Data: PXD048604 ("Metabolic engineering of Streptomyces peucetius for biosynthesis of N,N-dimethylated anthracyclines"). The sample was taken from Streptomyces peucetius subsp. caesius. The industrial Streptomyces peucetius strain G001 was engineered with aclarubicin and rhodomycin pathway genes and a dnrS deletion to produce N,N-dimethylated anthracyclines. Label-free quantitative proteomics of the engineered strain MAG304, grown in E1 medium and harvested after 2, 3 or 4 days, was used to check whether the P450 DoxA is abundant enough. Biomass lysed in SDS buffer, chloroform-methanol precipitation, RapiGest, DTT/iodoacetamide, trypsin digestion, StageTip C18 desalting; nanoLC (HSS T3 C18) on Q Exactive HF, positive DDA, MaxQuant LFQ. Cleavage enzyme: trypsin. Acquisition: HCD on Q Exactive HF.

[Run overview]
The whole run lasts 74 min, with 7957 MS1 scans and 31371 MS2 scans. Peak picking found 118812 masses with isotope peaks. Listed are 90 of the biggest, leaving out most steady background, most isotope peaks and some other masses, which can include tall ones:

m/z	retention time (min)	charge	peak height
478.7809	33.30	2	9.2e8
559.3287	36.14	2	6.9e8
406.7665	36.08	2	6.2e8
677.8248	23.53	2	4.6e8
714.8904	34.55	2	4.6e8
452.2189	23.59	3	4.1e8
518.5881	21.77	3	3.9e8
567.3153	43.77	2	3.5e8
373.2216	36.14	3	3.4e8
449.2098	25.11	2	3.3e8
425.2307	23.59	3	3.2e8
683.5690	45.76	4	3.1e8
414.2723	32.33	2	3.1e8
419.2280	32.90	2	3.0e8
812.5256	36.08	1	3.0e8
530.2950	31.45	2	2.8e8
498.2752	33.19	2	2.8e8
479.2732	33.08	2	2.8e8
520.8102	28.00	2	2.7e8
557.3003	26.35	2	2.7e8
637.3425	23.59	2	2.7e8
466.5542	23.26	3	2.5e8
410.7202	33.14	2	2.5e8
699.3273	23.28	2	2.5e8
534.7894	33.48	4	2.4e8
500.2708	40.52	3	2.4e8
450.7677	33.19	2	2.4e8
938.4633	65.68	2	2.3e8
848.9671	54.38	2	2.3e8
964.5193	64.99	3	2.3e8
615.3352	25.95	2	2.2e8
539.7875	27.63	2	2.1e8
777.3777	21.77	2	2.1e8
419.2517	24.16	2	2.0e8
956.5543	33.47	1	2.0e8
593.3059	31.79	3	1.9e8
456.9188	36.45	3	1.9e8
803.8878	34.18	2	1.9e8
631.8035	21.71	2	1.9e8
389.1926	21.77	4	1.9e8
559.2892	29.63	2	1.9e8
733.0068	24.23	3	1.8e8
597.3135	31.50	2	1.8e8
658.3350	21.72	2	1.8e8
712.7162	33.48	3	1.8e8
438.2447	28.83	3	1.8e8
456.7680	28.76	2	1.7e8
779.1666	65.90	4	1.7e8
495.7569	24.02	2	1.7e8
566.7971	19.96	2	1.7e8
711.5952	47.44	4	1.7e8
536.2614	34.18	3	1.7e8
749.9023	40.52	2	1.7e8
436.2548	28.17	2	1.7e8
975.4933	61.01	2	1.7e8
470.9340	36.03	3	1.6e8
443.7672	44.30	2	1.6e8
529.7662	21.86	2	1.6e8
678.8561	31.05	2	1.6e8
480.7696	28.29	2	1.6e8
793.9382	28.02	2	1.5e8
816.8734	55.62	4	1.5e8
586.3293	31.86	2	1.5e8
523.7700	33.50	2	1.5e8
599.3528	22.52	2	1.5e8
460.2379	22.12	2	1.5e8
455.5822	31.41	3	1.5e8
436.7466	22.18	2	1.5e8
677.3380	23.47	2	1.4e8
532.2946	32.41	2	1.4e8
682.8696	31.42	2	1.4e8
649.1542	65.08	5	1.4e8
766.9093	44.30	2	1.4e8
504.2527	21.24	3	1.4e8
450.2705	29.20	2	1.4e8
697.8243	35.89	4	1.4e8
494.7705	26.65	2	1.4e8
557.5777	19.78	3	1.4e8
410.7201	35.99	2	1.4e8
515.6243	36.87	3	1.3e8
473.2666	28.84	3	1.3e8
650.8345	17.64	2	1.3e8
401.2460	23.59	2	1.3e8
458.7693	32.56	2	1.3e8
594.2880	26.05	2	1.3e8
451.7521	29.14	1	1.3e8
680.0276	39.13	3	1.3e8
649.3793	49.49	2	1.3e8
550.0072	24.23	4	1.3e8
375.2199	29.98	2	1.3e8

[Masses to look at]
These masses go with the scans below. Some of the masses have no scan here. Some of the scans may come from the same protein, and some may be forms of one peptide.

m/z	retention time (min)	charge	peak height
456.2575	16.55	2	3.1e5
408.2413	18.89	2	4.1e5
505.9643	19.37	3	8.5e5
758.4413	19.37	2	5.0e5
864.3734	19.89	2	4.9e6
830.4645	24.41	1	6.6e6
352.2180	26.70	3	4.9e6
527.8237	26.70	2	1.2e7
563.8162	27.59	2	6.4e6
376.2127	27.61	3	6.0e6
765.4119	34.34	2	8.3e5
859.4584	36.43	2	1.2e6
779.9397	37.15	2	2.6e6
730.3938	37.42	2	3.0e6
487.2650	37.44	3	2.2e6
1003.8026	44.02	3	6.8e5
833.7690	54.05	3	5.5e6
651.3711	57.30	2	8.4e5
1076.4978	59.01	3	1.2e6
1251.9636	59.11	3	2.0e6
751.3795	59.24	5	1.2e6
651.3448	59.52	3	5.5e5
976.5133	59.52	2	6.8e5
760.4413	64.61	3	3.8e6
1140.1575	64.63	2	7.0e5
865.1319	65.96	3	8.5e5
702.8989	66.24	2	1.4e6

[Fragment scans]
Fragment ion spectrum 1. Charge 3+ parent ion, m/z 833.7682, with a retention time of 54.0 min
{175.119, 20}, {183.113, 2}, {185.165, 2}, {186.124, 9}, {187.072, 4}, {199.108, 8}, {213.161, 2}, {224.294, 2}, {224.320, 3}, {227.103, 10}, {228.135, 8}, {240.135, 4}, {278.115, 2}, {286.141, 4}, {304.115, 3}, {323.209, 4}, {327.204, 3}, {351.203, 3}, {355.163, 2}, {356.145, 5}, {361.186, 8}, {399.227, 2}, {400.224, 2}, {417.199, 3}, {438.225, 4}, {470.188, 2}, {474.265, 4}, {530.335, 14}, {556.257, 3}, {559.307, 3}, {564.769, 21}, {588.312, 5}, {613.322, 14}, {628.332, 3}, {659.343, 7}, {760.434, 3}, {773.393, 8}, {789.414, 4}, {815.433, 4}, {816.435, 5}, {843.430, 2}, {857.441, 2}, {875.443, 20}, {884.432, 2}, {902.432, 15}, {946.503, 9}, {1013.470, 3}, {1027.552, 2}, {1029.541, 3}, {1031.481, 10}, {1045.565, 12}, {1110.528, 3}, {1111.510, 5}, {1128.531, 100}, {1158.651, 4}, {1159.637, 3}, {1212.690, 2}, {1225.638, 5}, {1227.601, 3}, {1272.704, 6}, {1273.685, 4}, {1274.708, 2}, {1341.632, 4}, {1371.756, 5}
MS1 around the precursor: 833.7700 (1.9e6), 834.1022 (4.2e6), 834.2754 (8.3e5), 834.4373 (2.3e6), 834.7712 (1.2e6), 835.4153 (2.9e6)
Peptide call: GKVFNTLGEVLNVPEENANIGER
Confidence: 0.99
Annotation: y10 at 1128.531, y10(2+) at 564.769, y1 at 175.119, y8 at 902.432, b10 at 1045.565, internal PE at 227.103, y9 at 1031.481, b9 at 946.503, b2 at 186.124, y7 at 773.393, y3 at 361.186, internal PE-28 at 199.108, internal LN at 228.135, y6 at 659.343, b12 at 1272.704, y5 at 588.312, b13 at 1371.756, internal PEE at 356.145, y10-17 at 1111.510, y12 at 1341.632, internal GE at 187.072, y5-17(2+) at 286.141, y4 at 474.265, b11 at 1158.651, y10-17(2+) at 556.257, internal VLN at 327.204, b7 at 760.434, b12-17(2+) at 628.332, y11 at 1227.601, y10-18 at 1110.528, y9-18 at 1013.470, y8-18 at 884.432, b8-18(2+) at 400.224, internal LGEV at 399.227, internal PEEN at 470.188, internal VL-28 at 185.165, b10-18 at 1027.552, internal VL at 213.161

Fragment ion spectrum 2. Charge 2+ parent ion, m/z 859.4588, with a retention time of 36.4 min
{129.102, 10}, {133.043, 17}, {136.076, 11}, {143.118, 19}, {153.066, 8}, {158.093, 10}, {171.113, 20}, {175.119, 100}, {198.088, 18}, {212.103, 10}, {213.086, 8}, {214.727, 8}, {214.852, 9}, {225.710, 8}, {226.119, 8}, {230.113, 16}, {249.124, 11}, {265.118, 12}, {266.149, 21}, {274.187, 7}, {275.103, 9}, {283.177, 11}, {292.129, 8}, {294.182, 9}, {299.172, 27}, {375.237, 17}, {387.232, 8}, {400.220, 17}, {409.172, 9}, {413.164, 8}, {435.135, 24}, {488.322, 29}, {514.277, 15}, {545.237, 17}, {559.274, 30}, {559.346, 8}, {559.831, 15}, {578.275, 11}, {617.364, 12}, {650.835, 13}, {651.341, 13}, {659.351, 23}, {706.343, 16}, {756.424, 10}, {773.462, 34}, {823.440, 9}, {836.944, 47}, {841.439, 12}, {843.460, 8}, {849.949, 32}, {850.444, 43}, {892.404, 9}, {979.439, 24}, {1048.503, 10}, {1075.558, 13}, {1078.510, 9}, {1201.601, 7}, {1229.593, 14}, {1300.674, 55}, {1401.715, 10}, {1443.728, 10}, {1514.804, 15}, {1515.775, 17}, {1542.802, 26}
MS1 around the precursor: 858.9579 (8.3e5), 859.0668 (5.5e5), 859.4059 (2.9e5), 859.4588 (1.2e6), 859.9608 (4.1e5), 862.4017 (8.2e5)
Peptide call: AVQTPQGFDRETLVR isolated at M+1
Confidence: 0.99
From: 2-C-methyl-D-erythritol 4-phosphate cytidylyltransferase (ispD, A0ABY6I7I3)
Annotation: y1 at 175.119, y11-17 at 1300.674, precursor-17(2+) at 850.444, y6 at 773.462, precursor-18(2+) at 849.949, y4 at 488.322, b3 at 299.172, b14 at 1542.802, y11(2+) at 659.351, b2 at 171.113, a2 at 143.118, b4 at 400.220, internal PQGFD at 545.237, internal QT at 230.113, a14 at 1514.804, b11 at 1229.593, y11-17(2+) 13C at 651.341, y11-17(2+) at 650.835, y9-17 at 1075.558, y5 at 617.364, y12-17 at 1401.715, internal QT-18 at 212.103, y1-17 at 158.093, b13 at 1443.728, y14(2+) at 823.440, internal PQ at 226.119, a11 at 1201.601, y2 at 274.187

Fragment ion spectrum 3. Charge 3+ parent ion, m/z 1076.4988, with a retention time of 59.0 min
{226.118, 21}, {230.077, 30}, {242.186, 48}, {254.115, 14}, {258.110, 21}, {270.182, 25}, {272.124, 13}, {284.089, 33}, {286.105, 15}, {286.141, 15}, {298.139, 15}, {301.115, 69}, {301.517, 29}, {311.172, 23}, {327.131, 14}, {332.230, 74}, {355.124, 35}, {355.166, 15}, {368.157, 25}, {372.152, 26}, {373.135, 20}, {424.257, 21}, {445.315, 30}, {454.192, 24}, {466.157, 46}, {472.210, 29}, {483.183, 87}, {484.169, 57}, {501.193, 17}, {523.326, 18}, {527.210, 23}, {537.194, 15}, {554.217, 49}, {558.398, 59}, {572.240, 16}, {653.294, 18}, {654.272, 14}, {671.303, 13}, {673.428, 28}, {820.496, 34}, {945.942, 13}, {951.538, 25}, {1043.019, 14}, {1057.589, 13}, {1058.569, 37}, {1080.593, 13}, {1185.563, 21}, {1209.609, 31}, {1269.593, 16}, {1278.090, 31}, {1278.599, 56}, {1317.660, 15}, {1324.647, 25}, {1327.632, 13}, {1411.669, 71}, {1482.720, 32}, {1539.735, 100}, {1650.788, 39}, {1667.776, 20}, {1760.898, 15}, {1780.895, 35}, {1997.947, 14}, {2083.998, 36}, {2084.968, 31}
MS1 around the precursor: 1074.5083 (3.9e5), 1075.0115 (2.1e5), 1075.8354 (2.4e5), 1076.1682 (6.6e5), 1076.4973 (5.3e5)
Peptide call: EAANDAVGEADVSSELQGASDEEMFDLIGKK isolated at M+2
Confidence: 0.98
Annotation: y14 at 1539.735, b5-18 at 483.183, y3 at 332.230, y12 at 1411.669, internal AND at 301.115, y5 at 558.398, b5-17 at 484.169, y24(2+) 13C at 1278.599, b6-18 at 554.217, y15-17 at 1650.788, y19 at 2083.998, y16 at 1780.895, y7 at 820.496, y13 at 1482.720, y24(2+) at 1278.090, y10 at 1209.609, internal ND at 230.077, y4 at 445.315, y6 at 673.428, internal AAND at 372.152, y11 at 1324.647, y8 at 951.538, b4-18 at 368.157, internal GEA at 258.110, internal GEAD at 373.135, y15 at 1667.776, b7-18 at 653.294, b5 at 501.193, y24-17(2+) at 1269.593, b6 at 572.240, internal DAV at 286.141, b3-18 at 254.115, b7-17 at 654.272, y25(2+) at 1327.632, b3 at 272.124, y9 at 1080.593, b7 at 671.303

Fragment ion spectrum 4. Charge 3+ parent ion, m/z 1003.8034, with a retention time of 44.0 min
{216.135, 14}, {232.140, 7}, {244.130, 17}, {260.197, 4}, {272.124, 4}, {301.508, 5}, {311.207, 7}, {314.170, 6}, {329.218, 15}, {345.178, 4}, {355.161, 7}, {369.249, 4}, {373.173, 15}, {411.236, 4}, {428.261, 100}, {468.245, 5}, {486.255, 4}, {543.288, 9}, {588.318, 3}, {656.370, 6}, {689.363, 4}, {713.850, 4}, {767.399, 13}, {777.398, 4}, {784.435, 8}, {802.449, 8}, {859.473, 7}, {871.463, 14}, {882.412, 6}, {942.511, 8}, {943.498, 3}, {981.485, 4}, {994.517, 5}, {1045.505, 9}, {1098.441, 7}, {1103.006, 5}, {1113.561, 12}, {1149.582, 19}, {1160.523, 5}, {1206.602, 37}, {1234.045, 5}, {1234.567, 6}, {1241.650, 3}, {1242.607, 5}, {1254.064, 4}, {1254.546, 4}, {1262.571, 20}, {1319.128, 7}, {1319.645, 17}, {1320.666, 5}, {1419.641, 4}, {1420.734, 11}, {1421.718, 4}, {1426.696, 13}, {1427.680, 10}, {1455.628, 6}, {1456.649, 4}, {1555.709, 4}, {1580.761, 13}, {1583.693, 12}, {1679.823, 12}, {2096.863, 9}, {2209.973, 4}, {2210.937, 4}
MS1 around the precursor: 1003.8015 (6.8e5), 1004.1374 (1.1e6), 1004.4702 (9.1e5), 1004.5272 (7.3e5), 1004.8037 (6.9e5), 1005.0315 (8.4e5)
Peptide call: TAAELGFDDSRYEQPSEGNASQLDPVGR
Confidence: 0.99
Annotation: y4 at 428.261, y23(2+) at 1262.571, b3 at 244.130, b4 at 373.173, a3 at 216.135, y8 at 871.463, y14 at 1426.696, y7-17 at 767.399, y11 at 1113.561, b14 at 1583.693, y19(2+) at 1045.505, b6 at 543.288, y7 at 784.435, y9 at 942.511, y24(2+) at 1319.128, b4-18 at 355.161, y2 at 232.140, b13 at 1455.628, y6 at 656.370, internal AEL at 314.170, y12 at 1242.607, b23(2+) at 1234.045, y20(2+) at 1103.006, y21(2+) at 1160.523, b5-18 at 468.245, a14 at 1555.709, y4-17 at 411.236, internal AAE at 272.124, y14(2+) at 713.850, y23-17(2+) at 1254.064, b5 at 486.255, a4 at 345.178
Likely co-fragmented peptide: SKIVC(cam)TLGPAVDSYEQLK (2+), giving y2 at 260.197, b3 at 329.218, b5 at 588.318, b6 at 689.363, b7 at 802.449, b8 at 859.473, y8 at 981.485, y10 at 1149.582, y11 at 1206.602, b12 at 1241.650, y13 at 1420.734, y14 at 1580.761, y15 at 1679.823

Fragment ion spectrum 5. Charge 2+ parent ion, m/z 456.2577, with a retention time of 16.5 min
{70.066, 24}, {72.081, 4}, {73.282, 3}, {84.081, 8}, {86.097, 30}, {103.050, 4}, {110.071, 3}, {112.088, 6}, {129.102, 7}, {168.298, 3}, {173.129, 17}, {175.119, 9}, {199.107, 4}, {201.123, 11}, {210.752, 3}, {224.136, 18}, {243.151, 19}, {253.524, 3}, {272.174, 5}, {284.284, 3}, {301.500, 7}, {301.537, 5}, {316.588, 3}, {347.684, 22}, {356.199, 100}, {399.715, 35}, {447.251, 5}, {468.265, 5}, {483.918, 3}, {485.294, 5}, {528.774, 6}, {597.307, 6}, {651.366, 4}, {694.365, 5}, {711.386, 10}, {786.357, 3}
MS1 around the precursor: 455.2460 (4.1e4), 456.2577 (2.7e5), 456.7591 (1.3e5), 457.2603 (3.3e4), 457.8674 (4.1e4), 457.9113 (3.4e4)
Peptide call: LSPEGRPR
Confidence: 0.95
From: Mannose-6-phosphate isomerase (OGH68_13770, A0ABY6I623)
Annotation: y6(2+) at 356.199, y7(2+) at 399.715, L/I immonium at 86.097, P immonium at 70.066, y6-17(2+) at 347.684, y4(2+) at 243.151, a2 at 173.129, b2 at 201.123, y6 at 711.386, y1 at 175.119, R-17 immonium at 112.088, y5-17 at 597.307, y4-17 at 468.265, y6-17 at 694.365, precursor-18(2+) at 447.251, y4 at 485.294, y2 at 272.174

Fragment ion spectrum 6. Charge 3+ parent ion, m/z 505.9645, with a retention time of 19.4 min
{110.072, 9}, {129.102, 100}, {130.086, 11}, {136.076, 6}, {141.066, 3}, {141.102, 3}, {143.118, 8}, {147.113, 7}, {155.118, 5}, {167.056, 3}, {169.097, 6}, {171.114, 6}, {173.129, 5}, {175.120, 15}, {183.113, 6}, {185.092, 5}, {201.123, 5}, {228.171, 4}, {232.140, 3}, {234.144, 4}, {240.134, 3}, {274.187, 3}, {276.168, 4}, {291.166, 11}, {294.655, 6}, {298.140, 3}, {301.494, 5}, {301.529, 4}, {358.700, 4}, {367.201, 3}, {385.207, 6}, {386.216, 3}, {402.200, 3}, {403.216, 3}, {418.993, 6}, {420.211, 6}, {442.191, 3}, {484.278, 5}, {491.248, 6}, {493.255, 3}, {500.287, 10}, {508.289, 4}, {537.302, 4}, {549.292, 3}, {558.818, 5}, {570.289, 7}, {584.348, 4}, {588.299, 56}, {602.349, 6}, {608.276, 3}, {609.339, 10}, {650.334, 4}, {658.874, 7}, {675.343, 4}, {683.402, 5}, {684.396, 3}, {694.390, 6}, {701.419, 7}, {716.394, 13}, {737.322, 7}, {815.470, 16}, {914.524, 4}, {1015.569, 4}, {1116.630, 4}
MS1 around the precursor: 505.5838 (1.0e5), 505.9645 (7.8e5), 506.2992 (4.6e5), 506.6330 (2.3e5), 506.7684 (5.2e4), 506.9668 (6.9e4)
Peptide call: KAVTTTVVKPAEGSK
Confidence: 0.99
Annotation: y1-18 at 129.102, y6 at 588.299, y8 at 815.470, y7 at 716.394, y1-17 at 130.086, y3 at 291.166, precursor-17(3+) at 500.287, y12(2+) at 609.339, internal AV-28 at 143.118, y13(2+) at 658.874, y6-18 at 570.289, y1 at 147.113, b7 at 701.419, b2-17 at 183.113, y14(2+) at 694.390, y4 at 420.211, internal AV at 171.114, y5 at 491.248, y6(2+) at 294.655, internal PA at 169.097, b6 at 602.349, internal VT-28 at 173.129, y11(2+) at 558.818, internal VT at 201.123, b7-18 at 683.402, b5-17 at 484.278, y9 at 914.524, y11 at 1116.630, internal VK at 228.171, y10 at 1015.569, y10(2+) at 508.289, y2 at 234.144, y7(2+) at 358.700, b6-18 at 584.348, internal PAE at 298.140, b3-18(2+) at 141.102, internal PAEGS at 442.191, b7-17 at 684.396, internal VTTT at 403.216, y4-18 at 402.200

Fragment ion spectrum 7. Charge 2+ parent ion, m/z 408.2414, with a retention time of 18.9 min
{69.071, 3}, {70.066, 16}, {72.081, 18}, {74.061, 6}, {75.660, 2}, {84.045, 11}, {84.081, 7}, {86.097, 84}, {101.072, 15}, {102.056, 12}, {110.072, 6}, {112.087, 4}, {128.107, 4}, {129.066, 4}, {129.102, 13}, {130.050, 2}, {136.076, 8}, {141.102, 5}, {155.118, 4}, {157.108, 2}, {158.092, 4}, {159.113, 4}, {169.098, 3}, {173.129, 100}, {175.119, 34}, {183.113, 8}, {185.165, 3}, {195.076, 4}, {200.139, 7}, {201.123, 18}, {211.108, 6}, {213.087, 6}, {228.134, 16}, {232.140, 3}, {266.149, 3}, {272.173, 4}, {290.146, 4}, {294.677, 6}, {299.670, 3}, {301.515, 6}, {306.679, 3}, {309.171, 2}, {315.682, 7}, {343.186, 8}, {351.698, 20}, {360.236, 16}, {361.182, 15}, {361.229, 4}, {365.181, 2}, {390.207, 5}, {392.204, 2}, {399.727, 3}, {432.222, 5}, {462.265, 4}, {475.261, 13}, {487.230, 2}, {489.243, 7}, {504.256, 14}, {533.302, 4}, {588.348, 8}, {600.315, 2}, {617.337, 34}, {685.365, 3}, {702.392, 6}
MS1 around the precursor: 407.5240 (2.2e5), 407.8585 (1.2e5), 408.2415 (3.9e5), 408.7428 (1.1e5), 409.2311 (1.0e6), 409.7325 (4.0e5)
Peptide call: INLDKGR
Confidence: 0.99
From: TerD family protein (OGH68_08220, A0ABY6I3K0)
Annotation: L/I immonium at 86.097, y1 at 175.119, y6(2+) at 351.698, y3 at 360.236, b2 at 228.134, y4 at 475.261, y6-17(2+) at 343.186, y5 at 588.348, a2 at 200.139, K-17 immonium at 84.081, y5(2+) at 294.677, b2-17 at 211.108, y6 at 702.392, R-17 immonium at 112.087, y1-17 at 158.092, y2 at 232.140, y6-17 at 685.365, precursor-17(2+) at 399.727, y1-18 at 157.108

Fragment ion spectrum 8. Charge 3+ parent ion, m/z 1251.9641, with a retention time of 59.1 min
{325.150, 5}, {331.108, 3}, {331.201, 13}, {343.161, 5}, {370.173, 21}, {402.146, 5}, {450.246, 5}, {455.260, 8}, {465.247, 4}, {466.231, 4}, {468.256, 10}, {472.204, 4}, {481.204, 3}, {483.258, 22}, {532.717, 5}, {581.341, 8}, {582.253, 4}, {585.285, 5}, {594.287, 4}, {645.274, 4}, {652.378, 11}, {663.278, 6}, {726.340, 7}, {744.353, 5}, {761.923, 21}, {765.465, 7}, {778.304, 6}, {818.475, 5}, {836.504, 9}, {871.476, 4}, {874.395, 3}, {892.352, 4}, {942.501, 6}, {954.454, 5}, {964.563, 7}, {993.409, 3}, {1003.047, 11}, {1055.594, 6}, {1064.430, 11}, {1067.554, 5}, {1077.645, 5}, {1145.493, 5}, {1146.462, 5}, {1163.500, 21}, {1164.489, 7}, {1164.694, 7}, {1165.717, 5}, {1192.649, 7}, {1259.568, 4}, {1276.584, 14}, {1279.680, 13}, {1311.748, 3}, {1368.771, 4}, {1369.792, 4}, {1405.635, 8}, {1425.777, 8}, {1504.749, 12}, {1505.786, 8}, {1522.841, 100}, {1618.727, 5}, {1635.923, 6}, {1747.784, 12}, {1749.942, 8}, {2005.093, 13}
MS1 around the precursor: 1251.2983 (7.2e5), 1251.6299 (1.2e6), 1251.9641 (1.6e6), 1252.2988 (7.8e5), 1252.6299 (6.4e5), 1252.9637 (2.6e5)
Peptide call: SC(cam)TAKDDNTAVIEVNEPSANLPGGFSLQALAIHSPK isolated at M+2
Confidence: 0.99
Annotation: y15 at 1522.841, internal PSANL at 483.258, internal PSAN at 370.173, b11 at 1163.500, y15(2+) at 761.923, b12 at 1276.584, y3 at 331.201, y20 at 2005.093, b16 at 1747.784, y6 at 652.378, b10 at 1064.430, y20(2+) at 1003.047, y4 at 468.256, y8 at 836.504, y14 at 1425.777, y17 at 1749.942, y15-17 at 1505.786, y5 at 581.341, b13 at 1405.635, y7 at 765.465, y9 at 964.563, y11 at 1164.694, y16 at 1635.923, b6 at 663.278, b7 at 778.304, b10(2+) at 532.717, internal EVN at 343.161, y16(2+) at 818.475, y10 at 1077.645, b11-18 at 1145.493, y21(2+) at 1067.554, b4-18 at 402.146, b15 at 1618.727, internal EVN-18 at 325.150, b11-17 at 1146.462, y4-18 at 450.246, y13 at 1368.771, b11(2+) at 582.253, b6-18 at 645.274, internal EVNE at 472.204, b8 at 892.352, b12-17 at 1259.568, y12 at 1311.748, b9 at 993.409, b16(2+) at 874.395, b3-18 at 331.108

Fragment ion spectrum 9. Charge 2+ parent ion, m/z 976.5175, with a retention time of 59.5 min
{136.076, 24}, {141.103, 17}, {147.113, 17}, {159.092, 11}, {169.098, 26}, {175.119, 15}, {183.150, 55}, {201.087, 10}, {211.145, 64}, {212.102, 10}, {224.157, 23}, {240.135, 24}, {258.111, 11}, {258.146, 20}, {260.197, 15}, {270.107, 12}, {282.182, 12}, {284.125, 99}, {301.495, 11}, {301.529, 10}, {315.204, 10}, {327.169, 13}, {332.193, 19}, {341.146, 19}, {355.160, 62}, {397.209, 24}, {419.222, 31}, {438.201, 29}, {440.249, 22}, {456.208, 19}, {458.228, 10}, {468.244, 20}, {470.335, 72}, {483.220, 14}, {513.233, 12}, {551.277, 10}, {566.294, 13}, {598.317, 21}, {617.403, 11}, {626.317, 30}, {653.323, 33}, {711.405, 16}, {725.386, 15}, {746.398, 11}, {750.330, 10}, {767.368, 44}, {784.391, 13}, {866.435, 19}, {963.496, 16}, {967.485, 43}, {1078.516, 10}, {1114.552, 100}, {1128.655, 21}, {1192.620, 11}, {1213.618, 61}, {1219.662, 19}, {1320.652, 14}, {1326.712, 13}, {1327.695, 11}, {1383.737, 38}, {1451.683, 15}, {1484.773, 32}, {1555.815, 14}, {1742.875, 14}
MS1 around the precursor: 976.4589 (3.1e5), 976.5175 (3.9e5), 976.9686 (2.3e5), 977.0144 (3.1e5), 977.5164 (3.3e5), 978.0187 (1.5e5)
Peptide call: LPADATGLVFTVNSFSGQK
Confidence: 0.99
From: TerD family protein (OGH68_08220, A0ABY6I3K0)
Annotation: y10 at 1114.552, internal PAD at 284.125, b2 at 211.145, internal PADA at 355.160, y11 at 1213.618, a2 at 183.150, y7 at 767.368, y9 at 967.485, y13 at 1383.737, y6 at 653.323, y14 at 1484.773, y4 at 419.222, b7 at 626.317, internal PA at 169.098, b4 at 397.209, a5 at 440.249, y11-18(2+) at 598.317, y2-17 at 258.146, b5 at 468.244, internal PADAT at 456.208, y8 at 866.435, y3 at 332.193, internal PA-28 at 141.103, y1 at 147.113, y15 at 1555.815, y5 at 566.294, y12 at 1326.712, internal PADATG at 513.233, b3 at 282.182, internal ADA at 258.111, b6-18 at 551.277

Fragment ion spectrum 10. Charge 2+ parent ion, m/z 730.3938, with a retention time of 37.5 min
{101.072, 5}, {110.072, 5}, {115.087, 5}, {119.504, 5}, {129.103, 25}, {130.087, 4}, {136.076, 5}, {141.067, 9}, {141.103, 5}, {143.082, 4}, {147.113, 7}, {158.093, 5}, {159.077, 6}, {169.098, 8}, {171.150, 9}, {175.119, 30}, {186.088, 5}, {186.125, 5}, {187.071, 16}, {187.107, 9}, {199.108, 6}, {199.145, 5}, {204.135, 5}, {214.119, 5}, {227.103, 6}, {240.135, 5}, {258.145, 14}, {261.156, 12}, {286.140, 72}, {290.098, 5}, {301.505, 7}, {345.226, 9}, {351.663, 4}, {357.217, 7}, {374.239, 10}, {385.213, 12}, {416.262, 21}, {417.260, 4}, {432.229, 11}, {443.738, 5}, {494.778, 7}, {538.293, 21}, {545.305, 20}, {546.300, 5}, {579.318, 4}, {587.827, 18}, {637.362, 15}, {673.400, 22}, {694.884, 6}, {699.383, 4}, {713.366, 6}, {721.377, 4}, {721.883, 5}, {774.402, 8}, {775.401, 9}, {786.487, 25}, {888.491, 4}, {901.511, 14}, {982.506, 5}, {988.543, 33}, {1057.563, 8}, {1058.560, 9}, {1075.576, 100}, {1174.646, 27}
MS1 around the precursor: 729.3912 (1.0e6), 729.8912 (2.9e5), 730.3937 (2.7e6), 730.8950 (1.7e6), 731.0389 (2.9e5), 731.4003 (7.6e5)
Peptide call: ADVVSSDLKEAGLR
Confidence: 0.99
Annotation: y10 at 1075.576, b3 at 286.140, y9 at 988.543, y1 at 175.119, y11 at 1174.646, y7 at 786.487, y6 at 673.400, y10(2+) at 538.293, y4 at 416.262, y5 at 545.305, y11(2+) at 587.827, b2 at 187.071, y12(2+) at 637.362, y8 at 901.511, a3 at 258.145, b4 at 385.213, internal VS at 187.107, y10-17 at 1058.560, y3 at 345.226, internal VV-28 at 171.150, y10-18 at 1057.563, internal VS-18 at 169.098, a4 at 357.217, y9(2+) at 494.778, a2 at 159.077, internal VV at 199.145, precursor-17(2+) at 721.883, internal SSD at 290.098, y1-17 at 158.093, y11-17(2+) at 579.318

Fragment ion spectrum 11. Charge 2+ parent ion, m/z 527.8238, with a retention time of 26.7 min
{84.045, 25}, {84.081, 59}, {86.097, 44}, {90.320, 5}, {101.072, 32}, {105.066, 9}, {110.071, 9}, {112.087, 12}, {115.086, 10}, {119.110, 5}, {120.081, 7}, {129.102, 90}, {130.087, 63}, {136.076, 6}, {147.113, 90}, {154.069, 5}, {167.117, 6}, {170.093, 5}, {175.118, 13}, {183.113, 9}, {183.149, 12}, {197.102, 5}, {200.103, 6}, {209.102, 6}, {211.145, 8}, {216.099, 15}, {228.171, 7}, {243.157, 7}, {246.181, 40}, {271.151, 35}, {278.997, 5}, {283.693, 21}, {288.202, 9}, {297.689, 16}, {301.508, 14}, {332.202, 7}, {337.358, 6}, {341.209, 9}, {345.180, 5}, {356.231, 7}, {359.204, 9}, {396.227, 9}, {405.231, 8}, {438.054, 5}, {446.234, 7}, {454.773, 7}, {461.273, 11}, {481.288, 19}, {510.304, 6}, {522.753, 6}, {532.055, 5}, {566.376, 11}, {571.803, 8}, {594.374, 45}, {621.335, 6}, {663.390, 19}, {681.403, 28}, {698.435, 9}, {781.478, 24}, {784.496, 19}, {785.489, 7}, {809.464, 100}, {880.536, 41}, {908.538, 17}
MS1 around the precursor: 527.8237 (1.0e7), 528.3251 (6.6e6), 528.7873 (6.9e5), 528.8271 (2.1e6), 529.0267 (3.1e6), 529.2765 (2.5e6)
Peptide call: GGRPLLSQVK
Confidence: 0.99
From: TerD family protein (OGH68_08220, A0ABY6I3K0)
Annotation: b8 at 809.464, y1 at 147.113, y1-18 at 129.102, y1-17 at 130.087, K-17 immonium at 84.081, b6 at 594.374, L/I immonium at 86.097, a9 at 880.536, y2 at 246.181, b3 at 271.151, Q immonium at 101.072, b7 at 681.403, Q-17 immonium at 84.045, b5 at 481.288, b7-18 at 663.390, y7 at 784.496, b9 at 908.538, b6(2+) at 297.689, internal SQ at 216.099, internal PL-28 at 183.149, R-17 immonium at 112.087, y4 at 461.273, a6 at 566.376, b7(2+) at 341.209, b8-18(2+) at 396.227, internal PL at 211.145, b8(2+) at 405.231, y2-18 at 228.171, b9(2+) at 454.773, y3-18 at 356.231, b7-18(2+) at 332.202, a3 at 243.157

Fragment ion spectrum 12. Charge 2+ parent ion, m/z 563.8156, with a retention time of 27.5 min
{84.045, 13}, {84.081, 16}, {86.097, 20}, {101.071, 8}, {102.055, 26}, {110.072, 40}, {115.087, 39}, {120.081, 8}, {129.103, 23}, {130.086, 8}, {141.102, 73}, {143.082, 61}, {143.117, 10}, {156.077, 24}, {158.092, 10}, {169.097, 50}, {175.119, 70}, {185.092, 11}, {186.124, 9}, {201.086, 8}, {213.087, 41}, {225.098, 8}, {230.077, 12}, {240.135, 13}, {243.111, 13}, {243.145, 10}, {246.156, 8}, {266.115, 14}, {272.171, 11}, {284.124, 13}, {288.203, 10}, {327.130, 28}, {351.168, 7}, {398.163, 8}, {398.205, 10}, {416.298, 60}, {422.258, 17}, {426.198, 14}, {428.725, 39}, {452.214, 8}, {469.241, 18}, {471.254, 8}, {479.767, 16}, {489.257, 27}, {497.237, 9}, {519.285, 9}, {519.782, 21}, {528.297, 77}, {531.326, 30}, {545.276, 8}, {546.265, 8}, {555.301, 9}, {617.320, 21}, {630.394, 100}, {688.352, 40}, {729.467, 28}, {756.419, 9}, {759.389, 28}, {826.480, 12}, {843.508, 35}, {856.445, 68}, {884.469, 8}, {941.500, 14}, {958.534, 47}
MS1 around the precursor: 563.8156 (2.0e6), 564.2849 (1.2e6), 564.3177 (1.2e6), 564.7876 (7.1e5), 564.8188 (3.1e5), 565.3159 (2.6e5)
Peptide call: APDNVVDKIR
Confidence: 0.99
Annotation: y5 at 630.394, y9(2+) at 528.297, a2 at 141.102, y1 at 175.119, y3 at 416.298, b2 at 169.097, y8 at 958.534, internal PD at 213.087, y7 at 843.508, y4 at 531.326, y6 at 729.467, internal PDN at 327.130, y9-17(2+) at 519.782, L/I immonium at 86.097, a5 at 469.241, y7(2+) at 422.258, y8(2+) at 479.767, K-17 immonium at 84.081, internal PDNV at 426.198, y8-17 at 941.500, b3-18 at 266.115, b3 at 284.124, y7-17 at 826.480, internal DN at 230.077, internal PD-28 at 185.092, y2 at 288.203, y1-17 at 158.092, b5 at 497.237, precursor-17(2+) at 555.301, b4 at 398.163, y8-17(2+) at 471.254
Likely co-fragmented peptide: AAEPAAQGWAR (2+), giving b2 at 143.082, y2 at 246.156, y4 at 489.257, y5 at 617.320, y6 at 688.352, y7 at 759.389, y8 at 856.445

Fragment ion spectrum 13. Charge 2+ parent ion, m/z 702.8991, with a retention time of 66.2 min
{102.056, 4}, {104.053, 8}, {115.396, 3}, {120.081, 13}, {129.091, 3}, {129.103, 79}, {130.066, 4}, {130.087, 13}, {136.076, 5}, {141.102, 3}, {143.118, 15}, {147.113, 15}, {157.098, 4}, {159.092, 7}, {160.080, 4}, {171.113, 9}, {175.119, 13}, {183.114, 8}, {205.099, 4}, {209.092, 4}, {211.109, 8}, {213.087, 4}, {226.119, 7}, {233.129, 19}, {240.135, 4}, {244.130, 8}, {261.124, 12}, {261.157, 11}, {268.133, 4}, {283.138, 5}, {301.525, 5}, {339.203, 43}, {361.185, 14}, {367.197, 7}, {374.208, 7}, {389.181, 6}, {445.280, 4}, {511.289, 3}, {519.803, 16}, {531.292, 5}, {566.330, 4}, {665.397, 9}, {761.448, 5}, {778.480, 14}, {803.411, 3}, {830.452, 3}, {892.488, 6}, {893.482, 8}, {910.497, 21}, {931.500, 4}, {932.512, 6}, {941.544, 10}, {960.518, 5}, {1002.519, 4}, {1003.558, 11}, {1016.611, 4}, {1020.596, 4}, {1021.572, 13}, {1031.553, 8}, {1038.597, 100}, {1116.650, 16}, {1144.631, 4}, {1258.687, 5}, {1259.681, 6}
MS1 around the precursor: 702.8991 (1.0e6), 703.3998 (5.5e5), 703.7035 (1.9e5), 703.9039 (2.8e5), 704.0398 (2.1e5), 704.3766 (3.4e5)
Peptide call: unknown

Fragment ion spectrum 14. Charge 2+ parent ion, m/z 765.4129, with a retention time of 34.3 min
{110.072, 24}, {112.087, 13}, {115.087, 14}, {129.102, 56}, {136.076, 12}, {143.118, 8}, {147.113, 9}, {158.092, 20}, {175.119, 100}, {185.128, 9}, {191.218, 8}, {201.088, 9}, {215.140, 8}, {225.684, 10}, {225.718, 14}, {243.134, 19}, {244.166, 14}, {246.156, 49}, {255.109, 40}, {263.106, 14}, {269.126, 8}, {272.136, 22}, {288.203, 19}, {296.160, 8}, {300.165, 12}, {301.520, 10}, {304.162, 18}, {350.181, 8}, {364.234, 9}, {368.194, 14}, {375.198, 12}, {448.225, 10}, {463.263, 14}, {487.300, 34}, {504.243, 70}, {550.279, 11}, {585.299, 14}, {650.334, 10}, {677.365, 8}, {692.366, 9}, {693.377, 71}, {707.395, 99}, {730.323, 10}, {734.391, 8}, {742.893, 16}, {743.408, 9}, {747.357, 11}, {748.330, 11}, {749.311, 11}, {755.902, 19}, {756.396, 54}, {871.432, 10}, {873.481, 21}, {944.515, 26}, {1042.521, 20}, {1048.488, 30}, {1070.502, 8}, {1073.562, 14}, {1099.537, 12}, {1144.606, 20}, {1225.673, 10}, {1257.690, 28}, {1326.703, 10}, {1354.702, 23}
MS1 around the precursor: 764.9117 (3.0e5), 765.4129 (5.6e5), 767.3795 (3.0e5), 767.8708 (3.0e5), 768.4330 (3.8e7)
Peptide call: DRIAEAGTVEGLAAR isolated at M+1
Confidence: 0.99
Annotation: y1 at 175.119, y14(2+) at 707.395, precursor-17(2+) at 756.396, y2 at 246.156, b2-17 at 255.109, y5 at 487.300, y13 at 1257.690, y10 at 944.515, b14 at 1354.702, b2 at 272.136, y9 at 873.481, y1-17 at 158.092, b10 at 1042.521, y12 at 1144.606, precursor-18(2+) at 755.902, y11 at 1073.562, b5 at 585.299, b3-17 at 368.194, R-17 immonium at 112.087, b11 at 1099.537, y3-17 at 300.165, b11(2+) at 550.279, a14 at 1326.703, internal IA at 185.128, internal AE at 201.088

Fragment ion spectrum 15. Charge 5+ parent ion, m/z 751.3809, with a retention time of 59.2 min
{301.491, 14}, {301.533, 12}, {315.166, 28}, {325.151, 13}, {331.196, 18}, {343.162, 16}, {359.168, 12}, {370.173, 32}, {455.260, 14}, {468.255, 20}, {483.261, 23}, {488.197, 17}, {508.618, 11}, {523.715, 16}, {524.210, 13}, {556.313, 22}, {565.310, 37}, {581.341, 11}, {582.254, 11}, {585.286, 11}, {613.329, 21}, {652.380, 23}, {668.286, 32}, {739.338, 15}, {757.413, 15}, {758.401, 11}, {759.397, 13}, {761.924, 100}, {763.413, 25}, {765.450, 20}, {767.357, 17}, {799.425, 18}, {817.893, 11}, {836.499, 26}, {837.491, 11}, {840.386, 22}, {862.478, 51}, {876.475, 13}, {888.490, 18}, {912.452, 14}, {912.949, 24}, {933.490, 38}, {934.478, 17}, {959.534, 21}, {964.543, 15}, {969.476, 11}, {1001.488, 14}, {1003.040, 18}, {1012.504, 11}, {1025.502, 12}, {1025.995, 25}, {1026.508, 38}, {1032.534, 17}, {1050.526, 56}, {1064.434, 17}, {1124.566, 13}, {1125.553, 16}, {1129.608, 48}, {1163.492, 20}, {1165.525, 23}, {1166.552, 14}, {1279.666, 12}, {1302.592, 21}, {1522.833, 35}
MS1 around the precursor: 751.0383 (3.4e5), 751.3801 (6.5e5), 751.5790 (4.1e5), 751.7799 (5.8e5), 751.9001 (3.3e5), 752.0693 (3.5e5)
Peptide call: SC(cam)TAKDDNTAVIEVNEPSANLPGGFSLQALAIHSPK isolated at M+1
Confidence: 0.85
Annotation: y15(2+) at 761.924, y15 at 1522.833, internal PSAN at 370.173, internal AKD at 315.166, y8 at 836.499, y6 at 652.380, y4 at 468.255, b11 at 1163.492, y7 at 765.450, y20(2+) at 1003.040, y3 at 331.196, b10 at 1064.434, b9-18(2+) at 488.197, b10-18(2+) at 523.715, internal EVN at 343.162, y9 at 964.543, internal EVN-18 at 325.151, b10-17(2+) at 524.210, internal PGGF at 359.168, b11(2+) at 582.254, y5 at 581.341

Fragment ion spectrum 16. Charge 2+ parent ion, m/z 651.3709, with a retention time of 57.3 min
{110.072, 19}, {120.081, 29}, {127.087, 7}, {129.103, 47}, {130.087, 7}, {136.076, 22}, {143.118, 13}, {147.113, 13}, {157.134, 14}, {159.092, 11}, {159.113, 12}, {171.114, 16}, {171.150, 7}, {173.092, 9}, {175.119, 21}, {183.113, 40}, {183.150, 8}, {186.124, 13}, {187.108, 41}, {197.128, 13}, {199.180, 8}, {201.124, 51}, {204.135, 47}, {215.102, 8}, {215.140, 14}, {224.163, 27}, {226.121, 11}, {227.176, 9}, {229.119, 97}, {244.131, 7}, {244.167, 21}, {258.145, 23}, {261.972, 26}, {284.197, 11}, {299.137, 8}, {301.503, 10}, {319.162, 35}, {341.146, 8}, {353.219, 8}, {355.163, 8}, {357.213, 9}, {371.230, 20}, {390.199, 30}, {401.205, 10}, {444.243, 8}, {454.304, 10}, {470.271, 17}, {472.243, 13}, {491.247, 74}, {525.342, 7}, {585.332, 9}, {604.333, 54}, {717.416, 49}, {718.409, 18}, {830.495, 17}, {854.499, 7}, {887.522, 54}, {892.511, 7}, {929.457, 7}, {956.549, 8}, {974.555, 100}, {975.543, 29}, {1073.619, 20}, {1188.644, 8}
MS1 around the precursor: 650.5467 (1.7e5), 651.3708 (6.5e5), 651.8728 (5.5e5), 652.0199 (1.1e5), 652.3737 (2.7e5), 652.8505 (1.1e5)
Peptide call: LDVSGLLLTADGK
Confidence: 0.99
From: TerD family protein (OGH68_08220, A0ABY6I3K0)
Annotation: y10 at 974.555, b2 at 229.119, y5 at 491.247, y6 at 604.333, y9 at 887.522, a2 at 201.124, y7 at 717.416, y1-18 at 129.103, y2 at 204.135, y2-17 at 187.108, y3 at 319.162, y4 at 390.199, internal SGL at 258.145, y11 at 1073.619, internal SGLL at 371.230, y8 at 830.495, internal GL at 171.114, internal LT at 215.140, y1 at 147.113, internal GL-28 at 143.118, b5 at 472.243, internal LT-18 at 197.128, y2-18 at 186.124, internal GLL at 284.197, internal VSG-18 at 226.121, internal LTAD at 401.205, internal VSGL at 357.213, internal TA at 173.092, b6 at 585.332, internal LL at 227.176, internal LL-28 at 199.180, y12 at 1188.644, a5 at 444.243, internal DV at 215.102, y10-18 at 956.549, y1-17 at 130.087, internal VSG at 244.131

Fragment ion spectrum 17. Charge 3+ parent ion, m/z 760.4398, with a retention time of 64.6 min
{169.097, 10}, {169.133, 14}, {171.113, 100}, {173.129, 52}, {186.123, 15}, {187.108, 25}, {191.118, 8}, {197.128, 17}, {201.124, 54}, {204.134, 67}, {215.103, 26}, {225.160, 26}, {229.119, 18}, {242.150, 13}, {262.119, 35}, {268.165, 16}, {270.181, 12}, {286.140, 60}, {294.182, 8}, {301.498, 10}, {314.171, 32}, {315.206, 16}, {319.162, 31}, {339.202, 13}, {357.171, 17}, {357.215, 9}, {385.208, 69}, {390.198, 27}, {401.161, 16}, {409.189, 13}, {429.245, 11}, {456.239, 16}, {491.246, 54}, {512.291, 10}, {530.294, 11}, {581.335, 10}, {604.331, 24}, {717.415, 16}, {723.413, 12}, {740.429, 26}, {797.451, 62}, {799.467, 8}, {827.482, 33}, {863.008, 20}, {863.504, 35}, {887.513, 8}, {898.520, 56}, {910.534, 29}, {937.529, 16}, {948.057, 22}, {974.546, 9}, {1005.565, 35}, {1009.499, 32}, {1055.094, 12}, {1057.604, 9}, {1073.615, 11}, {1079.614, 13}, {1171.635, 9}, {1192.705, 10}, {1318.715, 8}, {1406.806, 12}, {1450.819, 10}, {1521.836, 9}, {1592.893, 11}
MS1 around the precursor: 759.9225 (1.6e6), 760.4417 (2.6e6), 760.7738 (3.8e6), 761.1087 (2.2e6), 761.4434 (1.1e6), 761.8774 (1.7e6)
Against scan 16, the neutral mass is about 977.57 Da heavier. Recurring here: scan 16's y3, y4, y5, y6, y7, y9, y10 and y11.
Peptide call: VAVDVAAPVRLDVSGLLLTADGK
Confidence: 0.99
From: TerD family protein (OGH68_08220, A0ABY6I3K0)
Annotation: b2 at 171.113, b4 at 385.208, y2 at 204.134, internal AVD at 286.140, y18(2+) at 898.520, y5 at 491.246, internal LD-28 at 201.124, y17(2+) 13C at 863.504, y20(2+) at 1005.565, y16(2+) at 827.482, internal VDV at 314.171, y3 at 319.162, y4 at 390.198, internal VD at 215.103, y2-17 at 187.108, y6 at 604.331, y19(2+) at 948.057, y17(2+) at 863.008, internal LD at 229.119, internal PV at 197.128, y7 at 717.415, internal APV at 268.165, y2-18 at 186.123, internal PV-28 at 169.133, internal VAAP at 339.202, internal VAA at 242.150, y21(2+) at 1055.094, b3 at 270.181, b8 at 723.413, y11 at 1073.615, internal AP at 169.097, y10 at 974.546, a4 at 357.215, y12-17 at 1171.635, y9 at 887.513

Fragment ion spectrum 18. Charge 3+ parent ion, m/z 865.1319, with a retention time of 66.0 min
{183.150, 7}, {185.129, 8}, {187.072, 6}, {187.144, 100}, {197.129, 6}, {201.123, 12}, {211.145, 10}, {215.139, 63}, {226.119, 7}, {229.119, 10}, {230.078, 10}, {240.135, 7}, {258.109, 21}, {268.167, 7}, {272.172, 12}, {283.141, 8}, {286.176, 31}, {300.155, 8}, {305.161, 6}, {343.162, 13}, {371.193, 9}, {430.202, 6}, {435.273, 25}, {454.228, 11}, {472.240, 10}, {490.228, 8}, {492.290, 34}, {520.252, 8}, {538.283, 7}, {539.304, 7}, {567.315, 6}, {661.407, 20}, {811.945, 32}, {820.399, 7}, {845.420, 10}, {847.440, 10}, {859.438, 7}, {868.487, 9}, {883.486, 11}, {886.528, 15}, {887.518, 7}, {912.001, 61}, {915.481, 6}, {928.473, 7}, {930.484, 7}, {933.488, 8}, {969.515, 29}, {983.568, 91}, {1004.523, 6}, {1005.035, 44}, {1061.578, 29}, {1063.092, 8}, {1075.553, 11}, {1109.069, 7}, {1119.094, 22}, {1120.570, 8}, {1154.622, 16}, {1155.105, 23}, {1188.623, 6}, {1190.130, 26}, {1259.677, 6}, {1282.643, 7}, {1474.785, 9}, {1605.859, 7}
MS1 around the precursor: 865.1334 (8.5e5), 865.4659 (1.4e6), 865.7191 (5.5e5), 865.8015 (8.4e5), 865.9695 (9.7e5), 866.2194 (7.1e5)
Peptide call: TLAADLADSLPLIWTEGAGAAPAGRR
Confidence: 0.90
From: Mannose-6-phosphate isomerase (OGH68_13770, A0ABY6I623)
Annotation: a2 at 187.144, b2 at 215.139, y18(2+) at 912.001, y20(2+) at 1005.035, y16(2+) at 811.945, b3 at 286.176, y21(2+) at 1061.578, y19(2+) at 969.515, y24(2+) at 1190.130, y22(2+) at 1119.094, internal AAD at 258.109, internal SL at 201.123, b5-18 at 454.228, y10 at 883.486, internal DL at 229.119, internal LP at 211.145, b5 at 472.240, y17(2+) at 868.487, internal LAAD at 371.193, internal ADL at 300.155, internal LA at 185.129, y13-17 at 1282.643, internal AAP at 240.135, y16-17 at 1605.859, internal PAG at 226.119, b3-18 at 268.167, internal LP-28 at 183.150, y5-17 at 539.304, b6-18 at 567.315, b2-18 at 197.129, internal AD at 187.072

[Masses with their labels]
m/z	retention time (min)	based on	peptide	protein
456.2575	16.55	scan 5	LSPEGRPR	Mannose-6-phosphate isomerase (A0ABY6I623)
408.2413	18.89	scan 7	INLDKGR	TerD family protein (A0ABY6I3K0)
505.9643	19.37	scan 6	KAVTTTVVKPAEGSK	-
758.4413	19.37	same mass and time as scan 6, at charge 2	KAVTTTVVKPAEGSK	-
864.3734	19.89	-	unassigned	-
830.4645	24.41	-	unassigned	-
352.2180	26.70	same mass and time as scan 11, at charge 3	GGRPLLSQVK	TerD family protein (A0ABY6I3K0)
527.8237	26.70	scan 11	GGRPLLSQVK	TerD family protein (A0ABY6I3K0)
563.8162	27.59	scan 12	APDNVVDKIR	-
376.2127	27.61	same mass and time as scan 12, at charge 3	APDNVVDKIR	-
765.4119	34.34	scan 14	DRIAEAGTVEGLAAR isolated at M+1	-
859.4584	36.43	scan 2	AVQTPQGFDRETLVR isolated at M+1	ispD
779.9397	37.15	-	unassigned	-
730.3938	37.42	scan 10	ADVVSSDLKEAGLR	-
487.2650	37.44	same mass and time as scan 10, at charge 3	ADVVSSDLKEAGLR	-
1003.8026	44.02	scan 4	TAAELGFDDSRYEQPSEGNASQLDPVGR	-
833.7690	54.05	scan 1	GKVFNTLGEVLNVPEENANIGER	-
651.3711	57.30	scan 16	LDVSGLLLTADGK	TerD family protein (A0ABY6I3K0)
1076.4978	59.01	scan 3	EAANDAVGEADVSSELQGASDEEMFDLIGKK isolated at M+2	-
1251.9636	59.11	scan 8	SC(cam)TAKDDNTAVIEVNEPSANLPGGFSLQALAIHSPK isolated at M+2	-
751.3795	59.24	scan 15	SC(cam)TAKDDNTAVIEVNEPSANLPGGFSLQALAIHSPK isolated at M+1	-
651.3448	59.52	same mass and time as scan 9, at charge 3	LPADATGLVFTVNSFSGQK	TerD family protein (A0ABY6I3K0)
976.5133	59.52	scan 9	LPADATGLVFTVNSFSGQK	TerD family protein (A0ABY6I3K0)
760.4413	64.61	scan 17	VAVDVAAPVRLDVSGLLLTADGK	TerD family protein (A0ABY6I3K0)
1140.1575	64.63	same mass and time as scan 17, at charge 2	VAVDVAAPVRLDVSGLLLTADGK	TerD family protein (A0ABY6I3K0)
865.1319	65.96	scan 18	TLAADLADSLPLIWTEGAGAAPAGRR	Mannose-6-phosphate isomerase (A0ABY6I623)
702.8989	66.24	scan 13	unassigned	-

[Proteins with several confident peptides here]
- Scans 5 and 18: 2 peptides of Mannose-6-phosphate isomerase (OGH68_13770, A0ABY6I623). These scans cover residues 47-54 and 232-257 of its 380 residues.
- Scans 7, 9, 11, 16 and 17: 5 peptides of TerD family protein (OGH68_08220, A0ABY6I3K0). These scans cover residues 17-39, 211-217, 231-240 and 310-328 of its 400 residues.